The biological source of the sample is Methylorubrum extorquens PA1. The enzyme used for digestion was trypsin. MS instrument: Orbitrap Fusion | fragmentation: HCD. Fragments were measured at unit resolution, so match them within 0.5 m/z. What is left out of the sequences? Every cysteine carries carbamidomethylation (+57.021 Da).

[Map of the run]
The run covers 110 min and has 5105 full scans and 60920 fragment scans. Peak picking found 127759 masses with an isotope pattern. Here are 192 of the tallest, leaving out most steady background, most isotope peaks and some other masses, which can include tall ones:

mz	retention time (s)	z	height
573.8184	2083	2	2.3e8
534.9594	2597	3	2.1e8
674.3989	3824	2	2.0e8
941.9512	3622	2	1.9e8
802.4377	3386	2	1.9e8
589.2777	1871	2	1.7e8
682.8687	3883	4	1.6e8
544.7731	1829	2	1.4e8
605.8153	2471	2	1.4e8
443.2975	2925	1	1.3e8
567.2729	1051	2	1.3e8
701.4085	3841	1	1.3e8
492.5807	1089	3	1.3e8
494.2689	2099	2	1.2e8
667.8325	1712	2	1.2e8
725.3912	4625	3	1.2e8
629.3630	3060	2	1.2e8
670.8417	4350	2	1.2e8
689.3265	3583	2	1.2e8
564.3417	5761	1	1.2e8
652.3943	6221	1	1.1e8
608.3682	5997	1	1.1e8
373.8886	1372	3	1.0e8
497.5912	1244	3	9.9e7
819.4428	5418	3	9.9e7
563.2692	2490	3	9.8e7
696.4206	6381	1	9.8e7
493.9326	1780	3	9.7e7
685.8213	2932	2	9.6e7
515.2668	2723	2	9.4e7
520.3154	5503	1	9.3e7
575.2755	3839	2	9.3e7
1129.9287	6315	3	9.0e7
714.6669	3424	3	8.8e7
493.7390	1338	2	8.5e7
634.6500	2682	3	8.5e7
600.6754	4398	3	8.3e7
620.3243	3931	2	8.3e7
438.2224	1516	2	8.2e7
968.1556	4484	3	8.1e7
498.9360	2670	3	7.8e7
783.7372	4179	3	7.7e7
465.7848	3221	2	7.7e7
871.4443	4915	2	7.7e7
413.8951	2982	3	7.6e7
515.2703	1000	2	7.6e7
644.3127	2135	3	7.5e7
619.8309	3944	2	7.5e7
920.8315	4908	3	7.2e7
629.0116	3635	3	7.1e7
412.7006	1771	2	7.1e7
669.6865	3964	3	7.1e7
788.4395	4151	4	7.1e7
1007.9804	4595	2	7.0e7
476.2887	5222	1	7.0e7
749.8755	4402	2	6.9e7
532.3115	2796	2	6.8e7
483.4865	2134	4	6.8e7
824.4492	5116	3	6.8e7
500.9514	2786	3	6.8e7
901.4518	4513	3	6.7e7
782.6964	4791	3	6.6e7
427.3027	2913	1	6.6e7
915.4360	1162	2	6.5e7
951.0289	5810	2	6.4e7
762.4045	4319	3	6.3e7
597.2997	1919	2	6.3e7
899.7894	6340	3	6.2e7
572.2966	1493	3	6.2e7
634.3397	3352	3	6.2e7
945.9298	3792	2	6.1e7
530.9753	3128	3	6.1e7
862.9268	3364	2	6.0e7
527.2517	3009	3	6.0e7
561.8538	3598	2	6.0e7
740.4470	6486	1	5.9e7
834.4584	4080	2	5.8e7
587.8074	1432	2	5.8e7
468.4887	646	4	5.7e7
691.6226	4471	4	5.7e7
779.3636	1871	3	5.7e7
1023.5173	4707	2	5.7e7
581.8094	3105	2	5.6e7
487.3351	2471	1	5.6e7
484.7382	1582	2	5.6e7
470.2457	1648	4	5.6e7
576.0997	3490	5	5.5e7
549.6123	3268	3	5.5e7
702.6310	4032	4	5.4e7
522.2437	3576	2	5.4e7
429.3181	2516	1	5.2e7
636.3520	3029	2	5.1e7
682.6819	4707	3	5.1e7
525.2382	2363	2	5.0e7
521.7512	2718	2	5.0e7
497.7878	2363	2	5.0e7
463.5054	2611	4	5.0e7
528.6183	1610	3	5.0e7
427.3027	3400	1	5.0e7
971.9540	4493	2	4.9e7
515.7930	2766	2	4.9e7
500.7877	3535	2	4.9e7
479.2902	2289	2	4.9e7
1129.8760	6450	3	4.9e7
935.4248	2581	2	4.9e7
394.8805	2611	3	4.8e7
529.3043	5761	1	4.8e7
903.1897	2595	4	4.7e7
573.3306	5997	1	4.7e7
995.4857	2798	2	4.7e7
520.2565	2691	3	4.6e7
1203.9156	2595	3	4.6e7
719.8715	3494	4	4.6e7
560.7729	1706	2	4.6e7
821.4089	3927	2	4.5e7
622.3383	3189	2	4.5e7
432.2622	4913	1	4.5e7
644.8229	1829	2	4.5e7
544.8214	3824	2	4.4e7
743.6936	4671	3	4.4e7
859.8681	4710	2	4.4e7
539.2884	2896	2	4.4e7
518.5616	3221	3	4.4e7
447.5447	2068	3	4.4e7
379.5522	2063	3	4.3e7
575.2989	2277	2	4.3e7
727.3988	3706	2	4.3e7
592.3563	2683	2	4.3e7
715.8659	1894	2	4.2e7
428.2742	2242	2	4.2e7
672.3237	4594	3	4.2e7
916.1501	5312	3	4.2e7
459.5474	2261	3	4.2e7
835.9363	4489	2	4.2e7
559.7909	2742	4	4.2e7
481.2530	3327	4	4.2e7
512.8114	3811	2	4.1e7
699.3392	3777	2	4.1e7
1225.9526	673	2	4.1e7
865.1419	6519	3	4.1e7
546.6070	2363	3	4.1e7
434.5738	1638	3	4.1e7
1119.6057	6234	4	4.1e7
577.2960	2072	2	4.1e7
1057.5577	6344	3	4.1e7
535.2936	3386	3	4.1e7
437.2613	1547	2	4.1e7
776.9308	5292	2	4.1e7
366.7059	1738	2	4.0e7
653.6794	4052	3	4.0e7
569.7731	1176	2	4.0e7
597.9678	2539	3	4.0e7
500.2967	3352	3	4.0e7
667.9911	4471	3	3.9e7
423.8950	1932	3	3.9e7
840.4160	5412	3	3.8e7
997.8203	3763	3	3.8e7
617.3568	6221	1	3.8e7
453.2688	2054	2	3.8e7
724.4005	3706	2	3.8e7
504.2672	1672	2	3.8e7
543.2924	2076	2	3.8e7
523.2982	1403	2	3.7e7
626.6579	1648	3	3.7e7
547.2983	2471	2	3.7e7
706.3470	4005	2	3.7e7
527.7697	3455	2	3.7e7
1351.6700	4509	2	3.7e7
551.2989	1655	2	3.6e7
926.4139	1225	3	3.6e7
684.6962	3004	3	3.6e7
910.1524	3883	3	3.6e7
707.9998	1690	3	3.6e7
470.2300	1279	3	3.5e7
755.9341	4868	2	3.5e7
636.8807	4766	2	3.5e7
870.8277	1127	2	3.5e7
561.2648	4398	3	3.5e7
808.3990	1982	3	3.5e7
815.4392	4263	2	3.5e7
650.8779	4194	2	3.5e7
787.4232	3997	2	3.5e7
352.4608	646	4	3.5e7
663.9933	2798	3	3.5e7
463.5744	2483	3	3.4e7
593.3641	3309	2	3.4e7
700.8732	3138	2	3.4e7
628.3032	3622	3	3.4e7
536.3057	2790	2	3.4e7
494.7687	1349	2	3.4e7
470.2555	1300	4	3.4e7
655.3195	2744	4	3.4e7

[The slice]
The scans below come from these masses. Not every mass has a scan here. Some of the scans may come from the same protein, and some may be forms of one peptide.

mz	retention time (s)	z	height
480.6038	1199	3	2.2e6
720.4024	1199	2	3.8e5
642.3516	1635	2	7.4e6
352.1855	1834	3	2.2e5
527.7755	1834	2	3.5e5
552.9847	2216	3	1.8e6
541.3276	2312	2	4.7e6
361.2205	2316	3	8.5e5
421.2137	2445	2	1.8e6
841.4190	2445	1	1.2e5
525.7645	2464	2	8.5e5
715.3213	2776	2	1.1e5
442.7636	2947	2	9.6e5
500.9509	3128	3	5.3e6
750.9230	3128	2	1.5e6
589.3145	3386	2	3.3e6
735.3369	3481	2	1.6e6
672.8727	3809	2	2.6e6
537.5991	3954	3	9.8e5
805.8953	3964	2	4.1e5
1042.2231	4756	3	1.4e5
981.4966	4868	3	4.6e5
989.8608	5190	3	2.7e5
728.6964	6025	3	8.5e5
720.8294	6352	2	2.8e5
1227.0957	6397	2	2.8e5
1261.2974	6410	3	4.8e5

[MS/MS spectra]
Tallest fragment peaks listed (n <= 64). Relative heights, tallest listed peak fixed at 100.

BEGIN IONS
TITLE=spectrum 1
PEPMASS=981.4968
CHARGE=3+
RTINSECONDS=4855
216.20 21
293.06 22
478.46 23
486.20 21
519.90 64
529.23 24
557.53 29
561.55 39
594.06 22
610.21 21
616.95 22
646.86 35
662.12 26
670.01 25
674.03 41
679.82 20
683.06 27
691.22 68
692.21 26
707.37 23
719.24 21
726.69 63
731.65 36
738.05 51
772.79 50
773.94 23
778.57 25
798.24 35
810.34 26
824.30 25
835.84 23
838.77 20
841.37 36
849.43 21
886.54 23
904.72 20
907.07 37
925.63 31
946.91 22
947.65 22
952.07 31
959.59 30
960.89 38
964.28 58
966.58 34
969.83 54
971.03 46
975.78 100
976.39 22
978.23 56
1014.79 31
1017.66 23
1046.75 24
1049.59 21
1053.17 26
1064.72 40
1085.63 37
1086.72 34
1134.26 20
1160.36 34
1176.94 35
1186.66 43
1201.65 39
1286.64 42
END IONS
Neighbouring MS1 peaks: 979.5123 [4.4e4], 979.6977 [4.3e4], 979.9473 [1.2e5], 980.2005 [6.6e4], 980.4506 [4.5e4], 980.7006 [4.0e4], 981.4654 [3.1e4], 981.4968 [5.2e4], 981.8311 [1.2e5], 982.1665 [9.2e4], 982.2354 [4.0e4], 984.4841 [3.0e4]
Fragment annotation:
529.23 → y4
798.24 → y7
1085.63 → y10
1186.66 → y11
594.06 → y11++
1017.66 → y18++
1053.17 → y19++
886.54 → y24+++
519.90 → b10++
772.79 → b14++
691.22 → b13++ or y13-H2O++
975.78 → prec-H2O+++
Possible peptides:
  IGDHTTNVAETIEYLVTGETPTAERPK - 90%

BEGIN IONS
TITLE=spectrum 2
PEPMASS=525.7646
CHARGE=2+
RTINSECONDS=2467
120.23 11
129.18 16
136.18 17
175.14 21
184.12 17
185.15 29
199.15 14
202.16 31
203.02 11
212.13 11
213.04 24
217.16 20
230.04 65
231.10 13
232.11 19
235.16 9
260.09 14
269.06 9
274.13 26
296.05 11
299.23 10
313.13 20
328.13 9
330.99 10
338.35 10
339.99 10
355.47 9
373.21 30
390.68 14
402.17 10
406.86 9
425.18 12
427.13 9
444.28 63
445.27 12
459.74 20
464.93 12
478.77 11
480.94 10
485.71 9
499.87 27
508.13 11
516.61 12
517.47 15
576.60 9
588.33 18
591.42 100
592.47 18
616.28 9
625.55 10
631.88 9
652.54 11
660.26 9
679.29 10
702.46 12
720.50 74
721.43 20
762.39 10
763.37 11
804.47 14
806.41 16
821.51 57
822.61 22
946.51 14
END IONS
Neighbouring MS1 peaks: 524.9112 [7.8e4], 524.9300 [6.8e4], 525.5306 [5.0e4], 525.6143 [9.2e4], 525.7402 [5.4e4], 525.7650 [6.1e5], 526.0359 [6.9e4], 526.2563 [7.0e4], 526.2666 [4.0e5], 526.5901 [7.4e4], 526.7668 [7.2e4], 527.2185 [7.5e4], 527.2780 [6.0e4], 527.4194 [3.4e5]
Fragment annotation:
175.14 → y1
274.13 → y2
373.21 → y3
444.28 → y4
591.42 → y5
720.50 → y6
821.51 → y7
230.04 → b2
330.99 → b3
212.13 → b2-H2O
213.04 → b2-NH3
313.13 → b3-H2O
660.26 → b6-H2O
202.16 → a2
445.27 → y4 13C
592.47 → y5 13C
721.43 → y6 13C
822.61 → y7 13C
Possible peptides:
  NDTEFAVVR - 99%

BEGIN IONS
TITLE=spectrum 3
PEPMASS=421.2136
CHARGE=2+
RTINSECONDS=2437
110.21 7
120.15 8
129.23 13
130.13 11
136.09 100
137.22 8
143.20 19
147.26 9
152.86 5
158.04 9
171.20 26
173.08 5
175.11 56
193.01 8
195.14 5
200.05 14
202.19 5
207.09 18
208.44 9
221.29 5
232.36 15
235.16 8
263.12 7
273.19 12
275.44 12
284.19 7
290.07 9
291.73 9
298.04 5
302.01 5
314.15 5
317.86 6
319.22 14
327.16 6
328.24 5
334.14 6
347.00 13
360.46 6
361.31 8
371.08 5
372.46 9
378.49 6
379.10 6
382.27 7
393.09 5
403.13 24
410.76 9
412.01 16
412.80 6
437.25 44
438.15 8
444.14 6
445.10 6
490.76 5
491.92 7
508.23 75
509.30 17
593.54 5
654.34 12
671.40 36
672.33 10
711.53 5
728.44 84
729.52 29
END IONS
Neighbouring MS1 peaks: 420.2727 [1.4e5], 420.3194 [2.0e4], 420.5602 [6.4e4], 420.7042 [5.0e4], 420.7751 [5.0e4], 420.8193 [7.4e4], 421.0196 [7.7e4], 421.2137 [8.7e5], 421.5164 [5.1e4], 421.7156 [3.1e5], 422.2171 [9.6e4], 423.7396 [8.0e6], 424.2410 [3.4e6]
Fragment annotation:
175.11 → y1
290.07 → y2
437.25 → y3
508.23 → y4
671.40 → y5
728.44 → y6
171.20 → b2
334.14 → b3
273.19 → y2-NH3
654.34 → y5-NH3
143.20 → a2
120.15 → immonium F
136.09 → immonium Y
438.15 → y3 13C
509.30 → y4 13C
672.33 → y5 13C
729.52 → y6 13C
Possible peptides:
  LGYAFDR - 99%

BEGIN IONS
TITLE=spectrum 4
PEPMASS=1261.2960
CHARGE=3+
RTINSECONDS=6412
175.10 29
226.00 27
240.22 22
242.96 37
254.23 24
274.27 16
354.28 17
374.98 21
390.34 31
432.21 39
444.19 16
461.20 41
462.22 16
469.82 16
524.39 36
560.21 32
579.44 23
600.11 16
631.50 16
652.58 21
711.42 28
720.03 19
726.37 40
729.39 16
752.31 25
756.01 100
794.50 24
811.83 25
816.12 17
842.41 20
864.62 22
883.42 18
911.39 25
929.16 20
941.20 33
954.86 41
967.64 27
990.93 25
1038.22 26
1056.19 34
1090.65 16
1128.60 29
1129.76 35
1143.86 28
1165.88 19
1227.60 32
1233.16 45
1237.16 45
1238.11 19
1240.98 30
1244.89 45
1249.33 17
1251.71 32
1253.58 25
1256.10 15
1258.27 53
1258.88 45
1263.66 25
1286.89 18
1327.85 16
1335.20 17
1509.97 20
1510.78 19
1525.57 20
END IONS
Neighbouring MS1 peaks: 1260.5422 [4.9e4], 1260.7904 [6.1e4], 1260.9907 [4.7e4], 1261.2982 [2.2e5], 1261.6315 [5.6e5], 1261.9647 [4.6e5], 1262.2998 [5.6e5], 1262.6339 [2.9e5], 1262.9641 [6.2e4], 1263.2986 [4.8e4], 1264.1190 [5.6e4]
Fragment annotation:
175.10 → y1
274.27 → y2
374.98 → y3
432.21 → y4
579.44 → y5
726.37 → y6
1128.60 → y10
242.96 → b2
390.34 → b3
461.20 → b4
560.21 → b5
1327.85 → b26++
226.00 → b2-NH3
444.19 → b4-NH3
631.50 → b12++ or b6
462.22 → b4 13C
Possible peptides:
  NQFAVANSNPAFPGVAAQQVFNPNGLSSLDFFGTVR - 90%

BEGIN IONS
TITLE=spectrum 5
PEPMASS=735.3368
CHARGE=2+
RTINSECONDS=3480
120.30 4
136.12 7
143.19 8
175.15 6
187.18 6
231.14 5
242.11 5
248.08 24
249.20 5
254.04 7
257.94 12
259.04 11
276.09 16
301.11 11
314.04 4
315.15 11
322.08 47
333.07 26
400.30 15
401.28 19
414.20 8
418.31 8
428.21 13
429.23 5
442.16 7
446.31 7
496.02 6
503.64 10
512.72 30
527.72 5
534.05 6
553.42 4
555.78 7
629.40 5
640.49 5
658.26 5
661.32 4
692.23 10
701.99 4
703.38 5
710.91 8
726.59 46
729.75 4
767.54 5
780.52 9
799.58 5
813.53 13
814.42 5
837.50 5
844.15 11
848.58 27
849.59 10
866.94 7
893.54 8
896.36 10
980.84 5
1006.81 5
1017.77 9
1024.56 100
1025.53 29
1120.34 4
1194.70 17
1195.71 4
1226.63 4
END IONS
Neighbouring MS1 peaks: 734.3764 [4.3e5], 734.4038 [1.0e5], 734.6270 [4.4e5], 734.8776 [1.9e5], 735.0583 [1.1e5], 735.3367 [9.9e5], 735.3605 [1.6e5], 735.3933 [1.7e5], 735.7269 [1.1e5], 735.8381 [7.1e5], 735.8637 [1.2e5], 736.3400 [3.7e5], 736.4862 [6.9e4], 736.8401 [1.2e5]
Fragment annotation:
175.15 → y1
322.08 → y2
1024.56 → y9
512.72 → y9++
1194.70 → y11
276.09 → b2
333.07 → b3
446.31 → b4
315.15 → b3-H2O
428.21 → b4-H2O
640.49 → b6-NH3
248.08 → a2
418.31 → a4
813.53 → y7 or b8-H2O
120.30 → immonium F
1025.53 → y9 13C
1195.71 → y11 13C
Possible peptides:
  QFGLPNSSSDDFR - 99%

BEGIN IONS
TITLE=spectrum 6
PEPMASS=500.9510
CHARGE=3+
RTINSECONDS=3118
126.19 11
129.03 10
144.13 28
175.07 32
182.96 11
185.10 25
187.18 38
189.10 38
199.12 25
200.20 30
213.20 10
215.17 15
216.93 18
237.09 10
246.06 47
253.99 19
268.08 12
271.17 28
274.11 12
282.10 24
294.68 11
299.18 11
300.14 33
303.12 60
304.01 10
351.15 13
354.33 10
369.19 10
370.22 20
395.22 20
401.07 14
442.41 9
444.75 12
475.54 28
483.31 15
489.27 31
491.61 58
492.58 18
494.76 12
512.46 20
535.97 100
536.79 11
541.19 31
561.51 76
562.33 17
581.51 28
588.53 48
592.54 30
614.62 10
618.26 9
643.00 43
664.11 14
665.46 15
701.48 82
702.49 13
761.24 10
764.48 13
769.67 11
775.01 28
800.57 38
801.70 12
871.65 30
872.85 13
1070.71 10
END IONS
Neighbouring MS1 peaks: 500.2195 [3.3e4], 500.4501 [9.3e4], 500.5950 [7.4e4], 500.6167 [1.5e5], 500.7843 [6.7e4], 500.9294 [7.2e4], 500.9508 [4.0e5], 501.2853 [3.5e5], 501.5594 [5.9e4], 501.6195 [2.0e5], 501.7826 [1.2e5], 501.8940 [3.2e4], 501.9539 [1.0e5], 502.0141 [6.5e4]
Fragment annotation:
175.07 → y1
303.12 → y2
489.27 → y4
588.53 → y5
701.48 → y6
871.65 → y8
1070.71 → y10
535.97 → y10++
592.54 → y11++
643.00 → y12++
664.11 → b13++
199.12 → b2-H2O
300.14 → b3-H2O
189.10 → a2
351.15 → b7++ or y6++
401.07 → y7++ or b8++
800.57 → y7 or b8
702.49 → y6 13C
872.85 → y8 13C
Possible peptides:
  DTTLAQAVIVADKR - 99%

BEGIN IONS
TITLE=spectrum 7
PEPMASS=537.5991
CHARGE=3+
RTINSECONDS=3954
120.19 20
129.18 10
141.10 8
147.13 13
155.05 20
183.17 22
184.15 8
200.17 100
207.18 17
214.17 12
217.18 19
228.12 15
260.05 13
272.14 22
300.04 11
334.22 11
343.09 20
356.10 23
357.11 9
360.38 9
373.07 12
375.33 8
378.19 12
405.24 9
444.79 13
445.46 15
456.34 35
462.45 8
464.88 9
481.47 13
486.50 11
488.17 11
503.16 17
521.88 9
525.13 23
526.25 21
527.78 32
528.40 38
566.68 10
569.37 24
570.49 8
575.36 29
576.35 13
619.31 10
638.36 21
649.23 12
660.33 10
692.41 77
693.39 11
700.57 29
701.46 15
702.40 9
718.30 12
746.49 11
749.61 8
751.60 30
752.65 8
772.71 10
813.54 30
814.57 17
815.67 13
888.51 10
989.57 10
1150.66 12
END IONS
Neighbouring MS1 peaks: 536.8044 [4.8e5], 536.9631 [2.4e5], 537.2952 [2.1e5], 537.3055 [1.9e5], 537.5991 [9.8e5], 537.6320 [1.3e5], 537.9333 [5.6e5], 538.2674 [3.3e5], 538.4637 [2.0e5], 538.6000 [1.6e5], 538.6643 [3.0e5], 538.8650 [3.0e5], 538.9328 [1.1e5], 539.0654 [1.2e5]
Fragment annotation:
147.13 → y1
378.19 → y3
525.13 → y4
638.36 → y5
751.60 → y6
888.51 → y7
444.79 → y7++
989.57 → y8
575.36 → y9++
649.23 → y10++
692.41 → y11++
228.12 → b2
129.18 → y1-H2O
200.17 → a2 or y2-H2O
120.19 → immonium F
752.65 → y6 13C
Possible peptides:
  NISFCTHLLFCAK - 99%

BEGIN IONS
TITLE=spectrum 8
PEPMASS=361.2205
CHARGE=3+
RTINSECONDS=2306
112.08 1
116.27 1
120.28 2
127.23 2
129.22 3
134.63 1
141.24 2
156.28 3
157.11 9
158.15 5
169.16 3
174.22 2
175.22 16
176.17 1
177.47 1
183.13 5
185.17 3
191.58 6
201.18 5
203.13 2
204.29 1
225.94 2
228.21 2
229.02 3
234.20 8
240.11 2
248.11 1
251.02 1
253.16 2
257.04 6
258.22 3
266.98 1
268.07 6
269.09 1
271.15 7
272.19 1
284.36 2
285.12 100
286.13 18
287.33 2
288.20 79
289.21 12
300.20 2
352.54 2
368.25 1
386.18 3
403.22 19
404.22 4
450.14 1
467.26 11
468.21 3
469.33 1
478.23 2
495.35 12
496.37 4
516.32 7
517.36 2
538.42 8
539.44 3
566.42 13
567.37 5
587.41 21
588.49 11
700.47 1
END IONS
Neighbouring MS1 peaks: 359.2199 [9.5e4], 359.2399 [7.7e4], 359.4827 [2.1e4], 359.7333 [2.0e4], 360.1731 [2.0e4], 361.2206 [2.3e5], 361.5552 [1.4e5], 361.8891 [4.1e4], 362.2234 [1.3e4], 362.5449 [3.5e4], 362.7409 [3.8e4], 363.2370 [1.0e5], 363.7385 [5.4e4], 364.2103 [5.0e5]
Fragment annotation:
175.22 → y1
288.20 → y2
403.22 → y3
516.32 → y4
587.41 → y5
285.12 → b2
495.35 → b4
566.42 → b5
157.11 → y1-H2O
271.15 → y2-NH3
386.18 → y3-NH3
129.22 → a1
404.22 → y3 13C
496.37 → b4 13C
517.36 → y4 13C
567.37 → b5 13C
Possible peptides:
  RQPLAIDLR - 99%

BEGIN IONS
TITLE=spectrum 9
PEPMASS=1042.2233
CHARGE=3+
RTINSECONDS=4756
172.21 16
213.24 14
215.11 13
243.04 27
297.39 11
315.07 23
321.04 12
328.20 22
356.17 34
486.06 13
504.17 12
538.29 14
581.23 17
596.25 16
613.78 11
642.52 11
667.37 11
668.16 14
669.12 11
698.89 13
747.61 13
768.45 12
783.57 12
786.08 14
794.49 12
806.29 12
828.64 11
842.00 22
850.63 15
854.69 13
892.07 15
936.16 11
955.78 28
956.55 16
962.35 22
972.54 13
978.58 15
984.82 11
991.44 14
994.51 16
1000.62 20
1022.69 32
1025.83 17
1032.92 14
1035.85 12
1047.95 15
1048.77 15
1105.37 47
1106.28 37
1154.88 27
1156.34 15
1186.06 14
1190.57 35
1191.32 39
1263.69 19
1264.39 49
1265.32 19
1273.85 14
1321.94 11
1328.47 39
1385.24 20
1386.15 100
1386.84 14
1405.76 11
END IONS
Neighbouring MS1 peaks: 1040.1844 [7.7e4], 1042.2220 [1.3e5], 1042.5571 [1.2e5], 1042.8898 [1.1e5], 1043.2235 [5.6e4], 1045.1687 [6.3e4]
Fragment annotation: -
Possible peptides: unknown

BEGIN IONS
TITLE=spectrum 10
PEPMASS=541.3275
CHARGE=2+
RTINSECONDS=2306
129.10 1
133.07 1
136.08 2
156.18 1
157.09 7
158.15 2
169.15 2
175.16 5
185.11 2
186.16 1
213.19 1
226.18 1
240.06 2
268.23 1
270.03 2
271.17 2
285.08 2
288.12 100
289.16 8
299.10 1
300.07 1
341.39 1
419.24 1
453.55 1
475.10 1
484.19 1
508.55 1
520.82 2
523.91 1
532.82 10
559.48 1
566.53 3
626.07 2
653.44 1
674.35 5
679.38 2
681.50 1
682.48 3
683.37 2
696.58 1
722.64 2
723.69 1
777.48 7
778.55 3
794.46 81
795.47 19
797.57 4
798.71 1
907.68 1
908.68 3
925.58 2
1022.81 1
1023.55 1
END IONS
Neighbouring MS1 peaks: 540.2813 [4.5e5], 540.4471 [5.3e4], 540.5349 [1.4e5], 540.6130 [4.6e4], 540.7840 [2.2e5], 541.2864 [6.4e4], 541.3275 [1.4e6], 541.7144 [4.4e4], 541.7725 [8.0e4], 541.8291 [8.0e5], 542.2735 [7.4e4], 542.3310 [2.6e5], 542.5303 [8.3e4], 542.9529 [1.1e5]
Same neutral mass as scan 8, at another charge and at about the same time. Recurring here: that scan's b5, y1 and y2.
Fragment annotation:
175.16 → y1
288.12 → y2
797.57 → y7
925.58 → y8
566.53 → b5
679.38 → b6
794.46 → b7
157.09 → y1-H2O
271.17 → y2-NH3
682.48 → y6-H2O
908.68 → y8-NH3
777.48 → b7-NH3
778.55 → b7-NH3 13C
795.47 → b7 13C
798.71 → y7 13C
Possible peptides:
  RQPLAIDLR - 99%

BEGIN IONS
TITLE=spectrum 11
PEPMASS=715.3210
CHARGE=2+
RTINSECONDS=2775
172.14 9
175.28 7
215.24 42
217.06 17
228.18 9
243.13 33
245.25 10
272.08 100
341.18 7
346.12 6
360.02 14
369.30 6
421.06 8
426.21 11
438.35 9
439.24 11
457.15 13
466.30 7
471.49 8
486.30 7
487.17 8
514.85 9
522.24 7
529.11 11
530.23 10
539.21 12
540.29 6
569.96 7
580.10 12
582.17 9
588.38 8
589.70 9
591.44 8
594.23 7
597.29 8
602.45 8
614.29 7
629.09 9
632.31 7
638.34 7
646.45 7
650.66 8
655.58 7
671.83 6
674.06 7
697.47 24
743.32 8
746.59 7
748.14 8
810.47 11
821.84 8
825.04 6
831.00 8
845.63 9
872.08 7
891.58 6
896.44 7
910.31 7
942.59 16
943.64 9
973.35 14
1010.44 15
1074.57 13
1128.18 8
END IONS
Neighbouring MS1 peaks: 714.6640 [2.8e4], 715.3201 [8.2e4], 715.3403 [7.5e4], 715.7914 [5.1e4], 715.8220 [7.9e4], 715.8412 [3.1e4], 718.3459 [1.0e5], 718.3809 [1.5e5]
Fragment annotation:
175.28 → y1
272.08 → y2
810.47 → y6
973.35 → y7
487.17 → y7++
1074.57 → y8
594.23 → y9++
243.13 → b2
457.15 → b4
369.30 → y3-H2O
439.24 → b4-H2O
602.45 → b5-H2O
896.44 → b7-H2O
215.24 → a2
Possible peptides:
  ELLTYM(ox)M(ox)EDPR - 99%

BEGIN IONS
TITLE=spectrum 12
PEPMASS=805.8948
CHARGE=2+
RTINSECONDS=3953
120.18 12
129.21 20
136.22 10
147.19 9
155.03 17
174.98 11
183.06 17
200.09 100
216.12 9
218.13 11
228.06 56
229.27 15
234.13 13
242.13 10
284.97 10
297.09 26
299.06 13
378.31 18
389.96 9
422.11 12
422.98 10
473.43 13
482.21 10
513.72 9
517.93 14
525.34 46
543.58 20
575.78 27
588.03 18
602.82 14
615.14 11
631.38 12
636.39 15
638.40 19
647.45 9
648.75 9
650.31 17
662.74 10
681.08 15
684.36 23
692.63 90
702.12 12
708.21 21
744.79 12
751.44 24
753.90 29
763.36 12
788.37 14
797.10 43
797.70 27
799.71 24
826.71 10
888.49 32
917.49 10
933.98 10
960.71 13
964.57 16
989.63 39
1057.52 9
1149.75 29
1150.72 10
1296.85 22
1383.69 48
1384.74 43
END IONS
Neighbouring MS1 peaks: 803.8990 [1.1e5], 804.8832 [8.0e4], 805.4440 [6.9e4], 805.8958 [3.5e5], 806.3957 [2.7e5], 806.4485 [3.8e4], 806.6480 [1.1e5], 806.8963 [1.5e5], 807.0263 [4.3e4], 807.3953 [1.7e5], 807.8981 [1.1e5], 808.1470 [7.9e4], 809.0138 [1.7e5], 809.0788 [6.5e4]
Same neutral mass as scan 7, in a different charge state and at about the same time. Recurring here: scan 7's y1, y3, y4, y5, y6, y7, y8 and y11++.
Fragment annotation:
147.19 → y1
218.13 → y2
378.31 → y3
525.34 → y4
638.40 → y5
751.44 → y6
888.49 → y7
989.63 → y8
1149.75 → y9
1296.85 → y10
1383.69 → y11
692.63 → y11++
228.06 → b2
129.21 → y1-H2O
297.09 → b3-H2O
200.09 → a2
797.10 → prec-H2O++
120.18 → immonium F
1150.72 → y9 13C
1384.74 → y11 13C
Possible peptides:
  NISFCTHLLFCAK - 99%

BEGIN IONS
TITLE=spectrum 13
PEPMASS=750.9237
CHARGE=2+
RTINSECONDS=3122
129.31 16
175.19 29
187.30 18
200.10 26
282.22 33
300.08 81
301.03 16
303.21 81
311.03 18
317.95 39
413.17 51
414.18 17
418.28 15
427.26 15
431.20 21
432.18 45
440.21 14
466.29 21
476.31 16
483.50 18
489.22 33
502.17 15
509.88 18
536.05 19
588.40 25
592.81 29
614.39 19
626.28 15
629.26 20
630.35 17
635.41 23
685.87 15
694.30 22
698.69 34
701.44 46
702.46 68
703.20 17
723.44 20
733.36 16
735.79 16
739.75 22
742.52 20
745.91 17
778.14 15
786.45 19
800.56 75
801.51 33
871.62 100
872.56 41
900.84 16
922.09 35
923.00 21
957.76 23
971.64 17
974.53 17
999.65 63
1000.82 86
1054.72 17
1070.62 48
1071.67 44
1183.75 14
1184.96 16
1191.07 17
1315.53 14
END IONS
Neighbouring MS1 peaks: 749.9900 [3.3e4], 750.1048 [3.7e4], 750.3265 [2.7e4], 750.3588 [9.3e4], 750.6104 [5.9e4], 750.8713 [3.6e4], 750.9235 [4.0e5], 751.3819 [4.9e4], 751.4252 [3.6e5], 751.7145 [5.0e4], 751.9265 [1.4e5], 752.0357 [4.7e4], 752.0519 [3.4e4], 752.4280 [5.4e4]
The same neutral mass as scan 6, at another charge and at about the same time. Shared peaks include that scan's y1, y2, y4, y5, y8, y10 and y10++.
Fragment annotation:
175.19 → y1
303.21 → y2
418.28 → y3
489.22 → y4
588.40 → y5
800.56 → y7
871.62 → y8
999.65 → y9
1070.62 → y10
536.05 → y10++
1183.75 → y11
431.20 → b4
502.17 → b5
630.35 → b6
300.08 → b3-H2O
413.17 → b4-H2O
701.44 → y6 or b7
414.18 → b4-H2O 13C
801.51 → y7 13C
872.56 → y8 13C
Possible peptides:
  DTTLAQAVIVADKR - 99%

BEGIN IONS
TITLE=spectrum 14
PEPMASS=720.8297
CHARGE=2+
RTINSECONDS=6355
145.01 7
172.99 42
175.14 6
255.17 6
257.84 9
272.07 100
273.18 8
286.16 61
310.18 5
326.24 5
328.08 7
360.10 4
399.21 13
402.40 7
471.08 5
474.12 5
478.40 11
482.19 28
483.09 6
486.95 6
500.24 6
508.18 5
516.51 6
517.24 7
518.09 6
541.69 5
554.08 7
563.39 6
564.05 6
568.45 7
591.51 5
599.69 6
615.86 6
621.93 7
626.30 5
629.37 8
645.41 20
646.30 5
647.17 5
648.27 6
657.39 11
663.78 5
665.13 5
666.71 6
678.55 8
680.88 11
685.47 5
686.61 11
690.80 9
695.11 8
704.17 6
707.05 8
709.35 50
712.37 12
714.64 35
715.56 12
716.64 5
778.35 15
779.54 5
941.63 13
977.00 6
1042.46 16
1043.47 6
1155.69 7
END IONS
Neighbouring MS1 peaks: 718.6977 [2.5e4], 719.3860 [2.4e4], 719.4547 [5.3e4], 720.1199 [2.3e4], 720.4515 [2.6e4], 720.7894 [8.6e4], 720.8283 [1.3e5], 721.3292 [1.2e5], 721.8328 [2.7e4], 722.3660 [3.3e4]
Fragment annotation:
175.14 → y1
272.07 → y2
778.35 → y6
1042.46 → y8
172.99 → b1
286.16 → b2
399.21 → b3
500.24 → b4
255.17 → y2-NH3
629.37 → y5-H2O
482.19 → b4-H2O
645.41 → b5-H2O
145.01 → a1
483.09 → b4-H2O 13C
646.30 → b5-H2O 13C
779.54 → y6 13C
1043.47 → y8 13C
Possible peptides:
  (carb)-ELLTYMMEDPR - 90%

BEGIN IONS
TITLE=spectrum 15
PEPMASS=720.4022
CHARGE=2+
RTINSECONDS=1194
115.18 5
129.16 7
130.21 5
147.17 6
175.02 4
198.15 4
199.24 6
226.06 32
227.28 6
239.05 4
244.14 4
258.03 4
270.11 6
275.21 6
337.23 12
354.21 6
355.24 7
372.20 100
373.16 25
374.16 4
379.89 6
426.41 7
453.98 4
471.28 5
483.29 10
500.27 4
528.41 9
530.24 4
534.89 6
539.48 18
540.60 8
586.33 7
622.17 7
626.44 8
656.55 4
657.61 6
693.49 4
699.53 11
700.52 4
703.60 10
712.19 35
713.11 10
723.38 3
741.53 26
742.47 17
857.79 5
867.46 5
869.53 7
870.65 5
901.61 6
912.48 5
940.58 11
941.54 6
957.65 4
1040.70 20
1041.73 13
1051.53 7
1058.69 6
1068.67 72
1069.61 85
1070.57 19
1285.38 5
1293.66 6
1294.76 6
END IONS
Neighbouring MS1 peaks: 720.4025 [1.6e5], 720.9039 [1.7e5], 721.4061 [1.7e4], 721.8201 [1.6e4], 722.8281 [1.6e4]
Fragment annotation:
147.17 → y1
275.21 → y2
372.20 → y3
500.27 → y4
699.53 → y6
901.61 → y8
426.41 → b4
539.48 → b5
626.44 → b6
741.53 → b7
869.53 → b8
940.58 → b9
1068.67 → b10
1293.66 → b12
354.21 → y3-H2O
483.29 → y4-NH3
337.23 → b3-H2O
1040.70 → a10
373.16 → y3 13C
540.60 → b5 13C
700.52 → y6 13C
870.65 → b8 13C
941.54 → b9 13C
Possible peptides:
  RVVAISDQAQPQK - 99%

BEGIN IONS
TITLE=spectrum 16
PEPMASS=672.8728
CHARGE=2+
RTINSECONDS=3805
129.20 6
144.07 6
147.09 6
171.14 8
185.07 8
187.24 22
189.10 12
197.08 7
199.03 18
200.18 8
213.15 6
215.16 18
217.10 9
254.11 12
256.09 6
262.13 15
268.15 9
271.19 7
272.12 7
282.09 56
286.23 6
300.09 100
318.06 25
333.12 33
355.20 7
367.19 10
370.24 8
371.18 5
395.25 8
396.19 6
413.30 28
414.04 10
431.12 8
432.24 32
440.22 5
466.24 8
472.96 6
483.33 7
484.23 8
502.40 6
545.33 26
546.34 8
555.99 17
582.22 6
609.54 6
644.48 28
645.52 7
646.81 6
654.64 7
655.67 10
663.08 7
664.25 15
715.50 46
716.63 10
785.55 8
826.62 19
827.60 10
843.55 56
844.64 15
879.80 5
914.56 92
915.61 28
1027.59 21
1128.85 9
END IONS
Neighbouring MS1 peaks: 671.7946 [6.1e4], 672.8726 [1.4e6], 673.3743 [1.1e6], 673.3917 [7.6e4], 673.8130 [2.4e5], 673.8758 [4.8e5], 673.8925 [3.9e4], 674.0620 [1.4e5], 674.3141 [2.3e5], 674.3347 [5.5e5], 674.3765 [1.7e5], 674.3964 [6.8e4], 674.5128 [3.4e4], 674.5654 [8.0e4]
Relative to scan 6, this peptide measures about 156.10 Da lighter. Shifted by that mass: that scan's y2 to 147.09 (y1 here), y4 to 333.12 (y3 here), y5 to 432.24 (y4 here), y6 to 545.33 (y5 here), y8 to 715.50 (y7 here).
Fragment annotation:
147.09 → y1
262.13 → y2
333.12 → y3
432.24 → y4
545.33 → y5
644.48 → y6
715.50 → y7
843.55 → y8
914.56 → y9
1027.59 → y10
1128.85 → y11
217.10 → b2
318.06 → b3
431.12 → b4
502.40 → b5
129.20 → y1-H2O
555.99 → y11-H2O++
199.03 → b2-H2O
300.09 → b3-H2O
484.23 → b5-H2O
189.10 → a2
413.30 → b4-H2O or y8-H2O++
546.34 → y5 13C
645.52 → y6 13C
716.63 → y7 13C
844.64 → y8 13C
915.61 → y9 13C
Possible peptides:
  DTTLAQAVIVADK - 99%

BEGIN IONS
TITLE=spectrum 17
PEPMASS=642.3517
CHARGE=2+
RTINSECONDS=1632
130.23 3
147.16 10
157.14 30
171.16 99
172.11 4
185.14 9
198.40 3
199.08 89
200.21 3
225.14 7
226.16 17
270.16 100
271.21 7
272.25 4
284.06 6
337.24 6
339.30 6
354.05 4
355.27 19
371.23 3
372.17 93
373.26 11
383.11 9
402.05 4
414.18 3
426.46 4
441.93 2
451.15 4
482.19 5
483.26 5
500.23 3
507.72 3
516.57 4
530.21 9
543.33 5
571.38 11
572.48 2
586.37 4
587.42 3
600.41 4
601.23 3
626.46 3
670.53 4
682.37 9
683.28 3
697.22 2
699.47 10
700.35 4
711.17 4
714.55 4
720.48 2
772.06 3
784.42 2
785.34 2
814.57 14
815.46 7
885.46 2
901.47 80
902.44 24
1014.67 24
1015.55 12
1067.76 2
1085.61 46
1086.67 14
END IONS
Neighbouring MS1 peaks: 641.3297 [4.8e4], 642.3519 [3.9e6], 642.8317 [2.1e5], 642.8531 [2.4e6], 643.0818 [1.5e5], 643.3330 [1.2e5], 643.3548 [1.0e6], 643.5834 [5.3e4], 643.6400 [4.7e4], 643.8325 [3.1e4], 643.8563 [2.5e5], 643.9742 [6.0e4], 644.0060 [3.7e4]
Compared with scan 15, the neutral mass is about 156.10 Da lighter. Recurring here: scan 15's y1, y3, y4, y6 and y8. Shifted by that mass: scan 15's b4 to 270.16 (b3 here), b5 to 383.11 (b4 here), b9 to 784.42 (b8 here).
Fragment annotation:
147.16 → y1
372.17 → y3
500.23 → y4
571.38 → y5
699.47 → y6
814.57 → y7
901.47 → y8
1014.67 → y9
1085.61 → y10
543.33 → y10++
199.08 → b2
270.16 → b3
383.11 → b4
784.42 → b8
483.26 → y4-NH3
682.37 → y6-NH3
171.16 → a2
355.27 → a4 or y3-NH3
373.26 → y3 13C
572.48 → y5 13C
683.28 → y6-NH3 13C
700.35 → y6 13C
815.46 → y7 13C
902.44 → y8 13C
1015.55 → y9 13C
1086.67 → y10 13C
Possible peptides:
  VVAISDQAQPQK - 99%

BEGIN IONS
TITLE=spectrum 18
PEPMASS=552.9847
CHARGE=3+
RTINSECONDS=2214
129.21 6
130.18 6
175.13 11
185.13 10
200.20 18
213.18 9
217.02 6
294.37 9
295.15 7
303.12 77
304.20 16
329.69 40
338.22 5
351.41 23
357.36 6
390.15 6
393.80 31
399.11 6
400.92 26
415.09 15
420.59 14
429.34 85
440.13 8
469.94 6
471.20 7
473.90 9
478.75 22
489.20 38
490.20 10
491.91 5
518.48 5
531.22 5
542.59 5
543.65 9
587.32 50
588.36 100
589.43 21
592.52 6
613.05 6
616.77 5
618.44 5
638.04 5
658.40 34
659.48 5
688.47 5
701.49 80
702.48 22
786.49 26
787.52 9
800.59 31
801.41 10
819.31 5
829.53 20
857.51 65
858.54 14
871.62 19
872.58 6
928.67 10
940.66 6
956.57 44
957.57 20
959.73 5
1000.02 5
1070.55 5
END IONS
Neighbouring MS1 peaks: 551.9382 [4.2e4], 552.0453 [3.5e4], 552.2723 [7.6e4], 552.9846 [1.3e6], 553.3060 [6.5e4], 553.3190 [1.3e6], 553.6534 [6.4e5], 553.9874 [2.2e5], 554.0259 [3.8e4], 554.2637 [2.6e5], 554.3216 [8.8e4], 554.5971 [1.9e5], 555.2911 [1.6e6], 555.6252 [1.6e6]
Against scan 13, the neutral mass is about 156.10 Da heavier. The peaks in common include that scan's y1, y2, y4, y5, y7, y8 and y10. Moved by the same mass: scan 13's b4 to 587.32 (b5 here), b5 to 658.40 (b6 here), b6 to 786.49 (b7 here).
Fragment annotation:
175.13 → y1
303.12 → y2
489.20 → y4
588.36 → y5
701.49 → y6
351.41 → y6++
800.59 → y7
400.92 → y7++
871.62 → y8
1070.55 → y10
592.52 → y11++
587.32 → b5
294.37 → b5++
658.40 → b6
329.69 → b6++
786.49 → b7
393.80 → b7++
857.51 → b8
429.34 → b8++
956.57 → b9
478.75 → b9++
469.94 → b9-H2O++
129.21 → a1
490.20 → y4 13C
589.43 → y5 13C
659.48 → b6 13C
702.48 → y6 13C
787.52 → b7 13C
801.41 → y7 13C
858.54 → b8 13C
872.58 → y8 13C
957.57 → b9 13C
Possible peptides:
  RDTTLAQAVIVADKR - 99%

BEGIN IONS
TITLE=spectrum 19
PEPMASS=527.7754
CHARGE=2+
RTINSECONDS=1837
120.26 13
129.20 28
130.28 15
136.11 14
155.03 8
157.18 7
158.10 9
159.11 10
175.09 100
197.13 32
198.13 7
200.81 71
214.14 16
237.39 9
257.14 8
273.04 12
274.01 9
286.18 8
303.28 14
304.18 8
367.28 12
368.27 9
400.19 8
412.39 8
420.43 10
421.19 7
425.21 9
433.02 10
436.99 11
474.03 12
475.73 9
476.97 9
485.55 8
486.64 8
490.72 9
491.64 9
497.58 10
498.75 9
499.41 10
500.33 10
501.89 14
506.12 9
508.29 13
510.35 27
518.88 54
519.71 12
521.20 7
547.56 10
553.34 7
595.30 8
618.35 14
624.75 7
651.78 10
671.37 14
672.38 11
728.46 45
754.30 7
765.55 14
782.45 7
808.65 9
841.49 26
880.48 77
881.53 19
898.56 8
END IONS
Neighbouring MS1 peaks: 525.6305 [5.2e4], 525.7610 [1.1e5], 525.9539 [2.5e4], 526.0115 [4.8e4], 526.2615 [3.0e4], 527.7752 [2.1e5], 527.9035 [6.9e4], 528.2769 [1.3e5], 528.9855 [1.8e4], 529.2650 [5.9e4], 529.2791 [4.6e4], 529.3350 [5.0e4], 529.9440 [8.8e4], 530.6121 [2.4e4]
Relative to scan 3, the neutral mass is about 213.12 Da heavier. Recurring here: scan 3's y1, y4, y5 and y6.
Fragment annotation:
175.09 → y1
508.29 → y4
671.37 → y5
728.46 → y6
841.49 → y7
499.41 → y8++
214.14 → b2
618.35 → b6
765.55 → b7
880.48 → b8
157.18 → y1-H2O
158.10 → y1-NH3
197.13 → b2-NH3
367.28 → b4-NH3
518.88 → prec-H2O++
120.26 → immonium F
136.11 → immonium Y
881.53 → b8 13C
Possible peptides:
  GRLGYAFDR - 99%

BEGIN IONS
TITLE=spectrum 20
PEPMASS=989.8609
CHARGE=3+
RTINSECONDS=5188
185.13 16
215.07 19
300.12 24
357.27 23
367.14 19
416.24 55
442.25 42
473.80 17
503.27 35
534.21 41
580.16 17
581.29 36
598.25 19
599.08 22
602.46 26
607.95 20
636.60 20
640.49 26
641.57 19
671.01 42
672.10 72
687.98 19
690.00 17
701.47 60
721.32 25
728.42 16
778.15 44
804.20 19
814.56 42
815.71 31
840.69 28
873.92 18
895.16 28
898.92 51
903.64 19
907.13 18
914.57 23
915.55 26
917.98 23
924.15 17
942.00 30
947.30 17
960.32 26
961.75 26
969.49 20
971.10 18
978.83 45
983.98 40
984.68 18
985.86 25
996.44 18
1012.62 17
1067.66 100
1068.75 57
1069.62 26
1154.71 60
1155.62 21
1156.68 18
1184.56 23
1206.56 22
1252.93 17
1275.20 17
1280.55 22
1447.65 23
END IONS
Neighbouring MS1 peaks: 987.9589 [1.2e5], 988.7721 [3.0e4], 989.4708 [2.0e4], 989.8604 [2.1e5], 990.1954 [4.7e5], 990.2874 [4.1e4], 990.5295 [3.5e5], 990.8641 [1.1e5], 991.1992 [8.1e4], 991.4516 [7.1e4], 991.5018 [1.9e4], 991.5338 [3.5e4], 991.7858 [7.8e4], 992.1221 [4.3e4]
Fragment annotation:
416.24 → y4
503.27 → y5
602.46 → y6
701.47 → y7
814.56 → y8
1067.66 → y11
1154.71 → y12
598.25 → b8
915.55 → b11
607.95 → b14++
672.10 → b16++
721.32 → b17++
778.15 → b18++
581.29 → b8-NH3
728.42 → b9-NH3
1012.62 → b12-NH3
942.00 → b22-H2O++
442.25 → a6
983.98 → prec-H2O+++
1068.75 → y11 13C
1155.62 → y12 13C
Possible peptides:
  GGGALNGAFAVNNAGAVIGTTSPGVIVVSGPSR - 90%

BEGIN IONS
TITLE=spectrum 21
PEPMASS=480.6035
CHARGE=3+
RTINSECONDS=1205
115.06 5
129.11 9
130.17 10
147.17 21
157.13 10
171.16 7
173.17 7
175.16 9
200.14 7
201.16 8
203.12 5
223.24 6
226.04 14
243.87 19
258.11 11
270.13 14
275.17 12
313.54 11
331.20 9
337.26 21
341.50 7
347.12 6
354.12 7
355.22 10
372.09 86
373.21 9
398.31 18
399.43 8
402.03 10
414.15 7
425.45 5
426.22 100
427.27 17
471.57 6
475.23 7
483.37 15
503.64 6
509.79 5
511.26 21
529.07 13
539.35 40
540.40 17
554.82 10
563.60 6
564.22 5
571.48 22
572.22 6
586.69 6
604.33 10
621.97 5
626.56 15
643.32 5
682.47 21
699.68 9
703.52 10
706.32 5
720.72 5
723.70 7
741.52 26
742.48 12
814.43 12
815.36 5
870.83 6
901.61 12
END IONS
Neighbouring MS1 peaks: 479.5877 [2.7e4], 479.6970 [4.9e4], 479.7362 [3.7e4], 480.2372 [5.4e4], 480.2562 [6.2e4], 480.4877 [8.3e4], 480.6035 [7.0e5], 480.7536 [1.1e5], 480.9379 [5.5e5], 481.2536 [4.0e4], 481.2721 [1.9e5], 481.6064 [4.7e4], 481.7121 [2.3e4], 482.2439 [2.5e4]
The same neutral mass as scan 15, in a different charge state and at about the same time. Shared peaks include scan 15's b4, b5, b6, b7, y1, y2, y3 and y8.
Fragment annotation:
147.17 → y1
275.17 → y2
372.09 → y3
571.48 → y5
814.43 → y7
901.61 → y8
426.22 → b4
539.35 → b5
270.13 → b5++
626.56 → b6
741.52 → b7
130.17 → y1-NH3
258.11 → y2-NH3
483.37 → y4-NH3
337.26 → b3-H2O
355.22 → b3 or y3-NH3
373.21 → y3 13C
427.27 → b4 13C
540.40 → b5 13C
742.48 → b7 13C
815.36 → y7 13C
Possible peptides:
  RVVAISDQAQPQK - 99%

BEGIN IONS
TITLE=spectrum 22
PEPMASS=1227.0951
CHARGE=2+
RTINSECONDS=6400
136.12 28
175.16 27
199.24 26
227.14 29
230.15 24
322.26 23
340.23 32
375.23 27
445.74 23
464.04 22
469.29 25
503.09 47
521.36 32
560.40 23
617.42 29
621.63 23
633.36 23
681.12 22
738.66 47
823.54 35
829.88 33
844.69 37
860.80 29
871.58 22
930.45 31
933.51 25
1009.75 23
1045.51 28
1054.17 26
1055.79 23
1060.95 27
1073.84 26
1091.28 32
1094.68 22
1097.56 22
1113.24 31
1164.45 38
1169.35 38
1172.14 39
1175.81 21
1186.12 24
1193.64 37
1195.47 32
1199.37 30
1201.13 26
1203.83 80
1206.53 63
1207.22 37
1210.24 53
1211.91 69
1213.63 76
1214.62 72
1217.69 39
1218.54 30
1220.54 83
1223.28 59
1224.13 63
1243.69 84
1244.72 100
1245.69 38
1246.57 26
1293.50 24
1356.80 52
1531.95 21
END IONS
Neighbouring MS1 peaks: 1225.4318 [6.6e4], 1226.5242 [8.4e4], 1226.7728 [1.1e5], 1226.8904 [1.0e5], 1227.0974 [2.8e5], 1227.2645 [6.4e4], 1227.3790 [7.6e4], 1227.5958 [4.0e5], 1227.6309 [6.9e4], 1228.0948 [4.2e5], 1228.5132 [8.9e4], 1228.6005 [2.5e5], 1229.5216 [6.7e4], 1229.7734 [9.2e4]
Fragment annotation:
175.16 → y1
469.29 → y3
930.45 → y7
1045.51 → y8
1243.69 → y10
1356.80 → y11
860.80 → y14++
464.04 → b5
521.36 → b6
1097.56 → b12
375.23 → b4-H2O
560.40 → b7-H2O
617.42 → b8-H2O
322.26 → y2 or b3
136.12 → immonium Y
Possible peptides:
  TGYAAGGGVEYALPTDSFLNFFR - 90%

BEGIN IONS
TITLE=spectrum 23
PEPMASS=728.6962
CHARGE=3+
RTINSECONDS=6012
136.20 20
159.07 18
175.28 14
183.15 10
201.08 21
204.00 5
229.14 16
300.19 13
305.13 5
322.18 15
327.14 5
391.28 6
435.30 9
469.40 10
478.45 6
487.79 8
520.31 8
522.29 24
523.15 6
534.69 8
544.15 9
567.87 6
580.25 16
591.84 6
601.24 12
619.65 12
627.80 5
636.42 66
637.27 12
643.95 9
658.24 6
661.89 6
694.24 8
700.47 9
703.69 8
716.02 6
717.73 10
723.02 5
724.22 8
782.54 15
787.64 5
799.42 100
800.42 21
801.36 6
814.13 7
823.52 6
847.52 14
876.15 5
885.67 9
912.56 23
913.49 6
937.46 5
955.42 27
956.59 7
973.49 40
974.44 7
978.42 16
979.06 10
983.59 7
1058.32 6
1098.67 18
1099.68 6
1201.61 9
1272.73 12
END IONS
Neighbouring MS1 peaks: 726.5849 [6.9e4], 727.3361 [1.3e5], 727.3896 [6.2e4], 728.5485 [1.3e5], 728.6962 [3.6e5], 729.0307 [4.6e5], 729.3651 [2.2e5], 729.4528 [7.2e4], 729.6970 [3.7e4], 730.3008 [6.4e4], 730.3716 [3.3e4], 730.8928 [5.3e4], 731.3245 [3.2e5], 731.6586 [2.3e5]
Fragment annotation:
175.28 → y1
322.18 → y2
435.30 → y3
522.29 → y4
636.42 → y5
799.42 → y6
912.56 → y7
983.59 → y8
1098.67 → y9
885.67 → y15++
978.42 → y16++
229.14 → b2
700.47 → b5
973.49 → b8
1201.61 → b10
601.24 → b10++
1272.73 → b11
305.13 → y2-NH3
782.54 → y6-NH3
955.42 → b8-H2O
627.80 → b11-H2O++
201.08 → a2
544.15 → b4 or b9++
723.02 → prec-H2O+++
136.20 → immonium Y
159.07 → immonium W
523.15 → y4 13C
637.27 → y5 13C
800.42 → y6 13C
913.49 → y7 13C
956.59 → b8-H2O 13C
974.44 → b8 13C
1099.68 → y9 13C
Possible peptides:
  EVWERDSAIDALYNSLFR - 99%

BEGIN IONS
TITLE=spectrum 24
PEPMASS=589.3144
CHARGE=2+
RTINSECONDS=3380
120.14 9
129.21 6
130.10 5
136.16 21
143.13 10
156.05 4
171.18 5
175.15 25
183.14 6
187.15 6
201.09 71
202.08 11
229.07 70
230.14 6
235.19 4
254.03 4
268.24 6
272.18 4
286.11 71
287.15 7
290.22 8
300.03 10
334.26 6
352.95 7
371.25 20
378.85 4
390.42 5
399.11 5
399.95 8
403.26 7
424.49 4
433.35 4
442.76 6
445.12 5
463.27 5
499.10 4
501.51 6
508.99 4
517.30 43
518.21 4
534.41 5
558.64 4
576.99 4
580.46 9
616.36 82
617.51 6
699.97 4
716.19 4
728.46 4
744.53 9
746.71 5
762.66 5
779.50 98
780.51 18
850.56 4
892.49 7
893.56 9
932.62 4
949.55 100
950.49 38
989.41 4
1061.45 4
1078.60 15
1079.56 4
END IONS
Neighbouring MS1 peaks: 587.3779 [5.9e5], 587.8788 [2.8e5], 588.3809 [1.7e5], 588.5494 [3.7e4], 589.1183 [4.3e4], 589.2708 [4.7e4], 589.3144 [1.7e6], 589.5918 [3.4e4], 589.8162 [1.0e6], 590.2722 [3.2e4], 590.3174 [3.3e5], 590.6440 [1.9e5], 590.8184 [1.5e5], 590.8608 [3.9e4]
Fragment annotation:
175.15 → y1
290.22 → y2
403.26 → y3
517.30 → y4
616.36 → y5
779.50 → y6
390.42 → y6++
892.49 → y7
949.55 → y8
1078.60 → y9
229.07 → b2
286.11 → b3
399.11 → b4
272.18 → y2-H2O
268.24 → b3-H2O
201.09 → a2
371.25 → a4
580.46 → prec-H2O++
136.16 → immonium Y
518.21 → y4 13C
617.51 → y5 13C
780.51 → y6 13C
950.49 → y8 13C
1079.56 → y9 13C
Possible peptides:
  VEGLYVNLDR - 99%

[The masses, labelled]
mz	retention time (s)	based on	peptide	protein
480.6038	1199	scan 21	RVVAISDQAQPQK	Phosphate-specific transport system accessory protein PhoU (B7KVL1)
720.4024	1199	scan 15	RVVAISDQAQPQK	Phosphate-specific transport system accessory protein PhoU (B7KVL1)
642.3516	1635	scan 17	VVAISDQAQPQK	Phosphate-specific transport system accessory protein PhoU (B7KVL1)
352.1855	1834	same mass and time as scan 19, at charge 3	GRLGYAFDR	Porin (A0A1S1P3A5)
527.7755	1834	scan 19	GRLGYAFDR	Porin (A0A1S1P3A5)
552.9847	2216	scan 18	RDTTLAQAVIVADKR	Phosphate-specific transport system accessory protein PhoU (B7KVL1)
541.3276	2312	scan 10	RQPLAIDLR	Phosphate-specific transport system accessory protein PhoU (B7KVL1)
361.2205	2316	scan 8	RQPLAIDLR	Phosphate-specific transport system accessory protein PhoU (B7KVL1)
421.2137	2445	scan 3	LGYAFDR	Porin (A0A1S1P3A5)
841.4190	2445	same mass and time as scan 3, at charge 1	LGYAFDR	Porin (A0A1S1P3A5)
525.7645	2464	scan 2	NDTEFAVVR	Porin (A0A1S1P3A5)
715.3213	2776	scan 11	ELLTYM(ox)M(ox)EDPR	Phosphate-specific transport system accessory protein PhoU (B7KVL1)
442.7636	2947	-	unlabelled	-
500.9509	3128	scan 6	DTTLAQAVIVADKR	Phosphate-specific transport system accessory protein PhoU (B7KVL1)
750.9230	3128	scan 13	DTTLAQAVIVADKR	Phosphate-specific transport system accessory protein PhoU (B7KVL1)
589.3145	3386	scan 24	VEGLYVNLDR	Porin (A0A1S1P3A5)
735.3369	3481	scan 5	QFGLPNSSSDDFR	Porin (A0A1S1P3A5)
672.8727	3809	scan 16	DTTLAQAVIVADK	Phosphate-specific transport system accessory protein PhoU (B7KVL1)
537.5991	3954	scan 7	NISFCTHLLFCAK	Phosphate-specific transport system accessory protein PhoU (B7KVL1)
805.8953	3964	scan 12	NISFCTHLLFCAK	Phosphate-specific transport system accessory protein PhoU (B7KVL1)
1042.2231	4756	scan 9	unlabelled	-
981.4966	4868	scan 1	IGDHTTNVAETIEYLVTGETPTAERPK	Phosphate-specific transport system accessory protein PhoU (B7KVL1)
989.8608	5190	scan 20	GGGALNGAFAVNNAGAVIGTTSPGVIVVSGPSR	Porin (A0A1S1P3A5)
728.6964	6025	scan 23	EVWERDSAIDALYNSLFR	Phosphate-specific transport system accessory protein PhoU (B7KVL1)
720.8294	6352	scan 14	(carb)-ELLTYMMEDPR	Phosphate-specific transport system accessory protein PhoU (B7KVL1)
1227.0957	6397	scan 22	TGYAAGGGVEYALPTDSFLNFFR	Porin (A0A1S1P3A5)
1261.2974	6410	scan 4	NQFAVANSNPAFPGVAAQQVFNPNGLSSLDFFGTVR	Porin (A0A1S1P3A5)

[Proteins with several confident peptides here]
- Scans 1, 6, 7, 8, 10, 11, 12, 13, 14, 15, 16, 17, 18, 21 and 23: 10 peptides of Phosphate-specific transport system accessory protein PhoU (Mchl_5184, B7KVL1, Methylorubrum extorquens). These scans cover residues 41-55, 74-82, 107-119, 152-193 and 198-224 of its 237 residues.
- Scans 2, 3, 4, 5, 19, 20, 22 and 24: 8 peptides of Porin (BK022_18035, A0A1S1P3A5, Methylorubrum extorquens). These scans cover residues 129-173, 191-226, 234-276 and 278-286 of its 296 residues.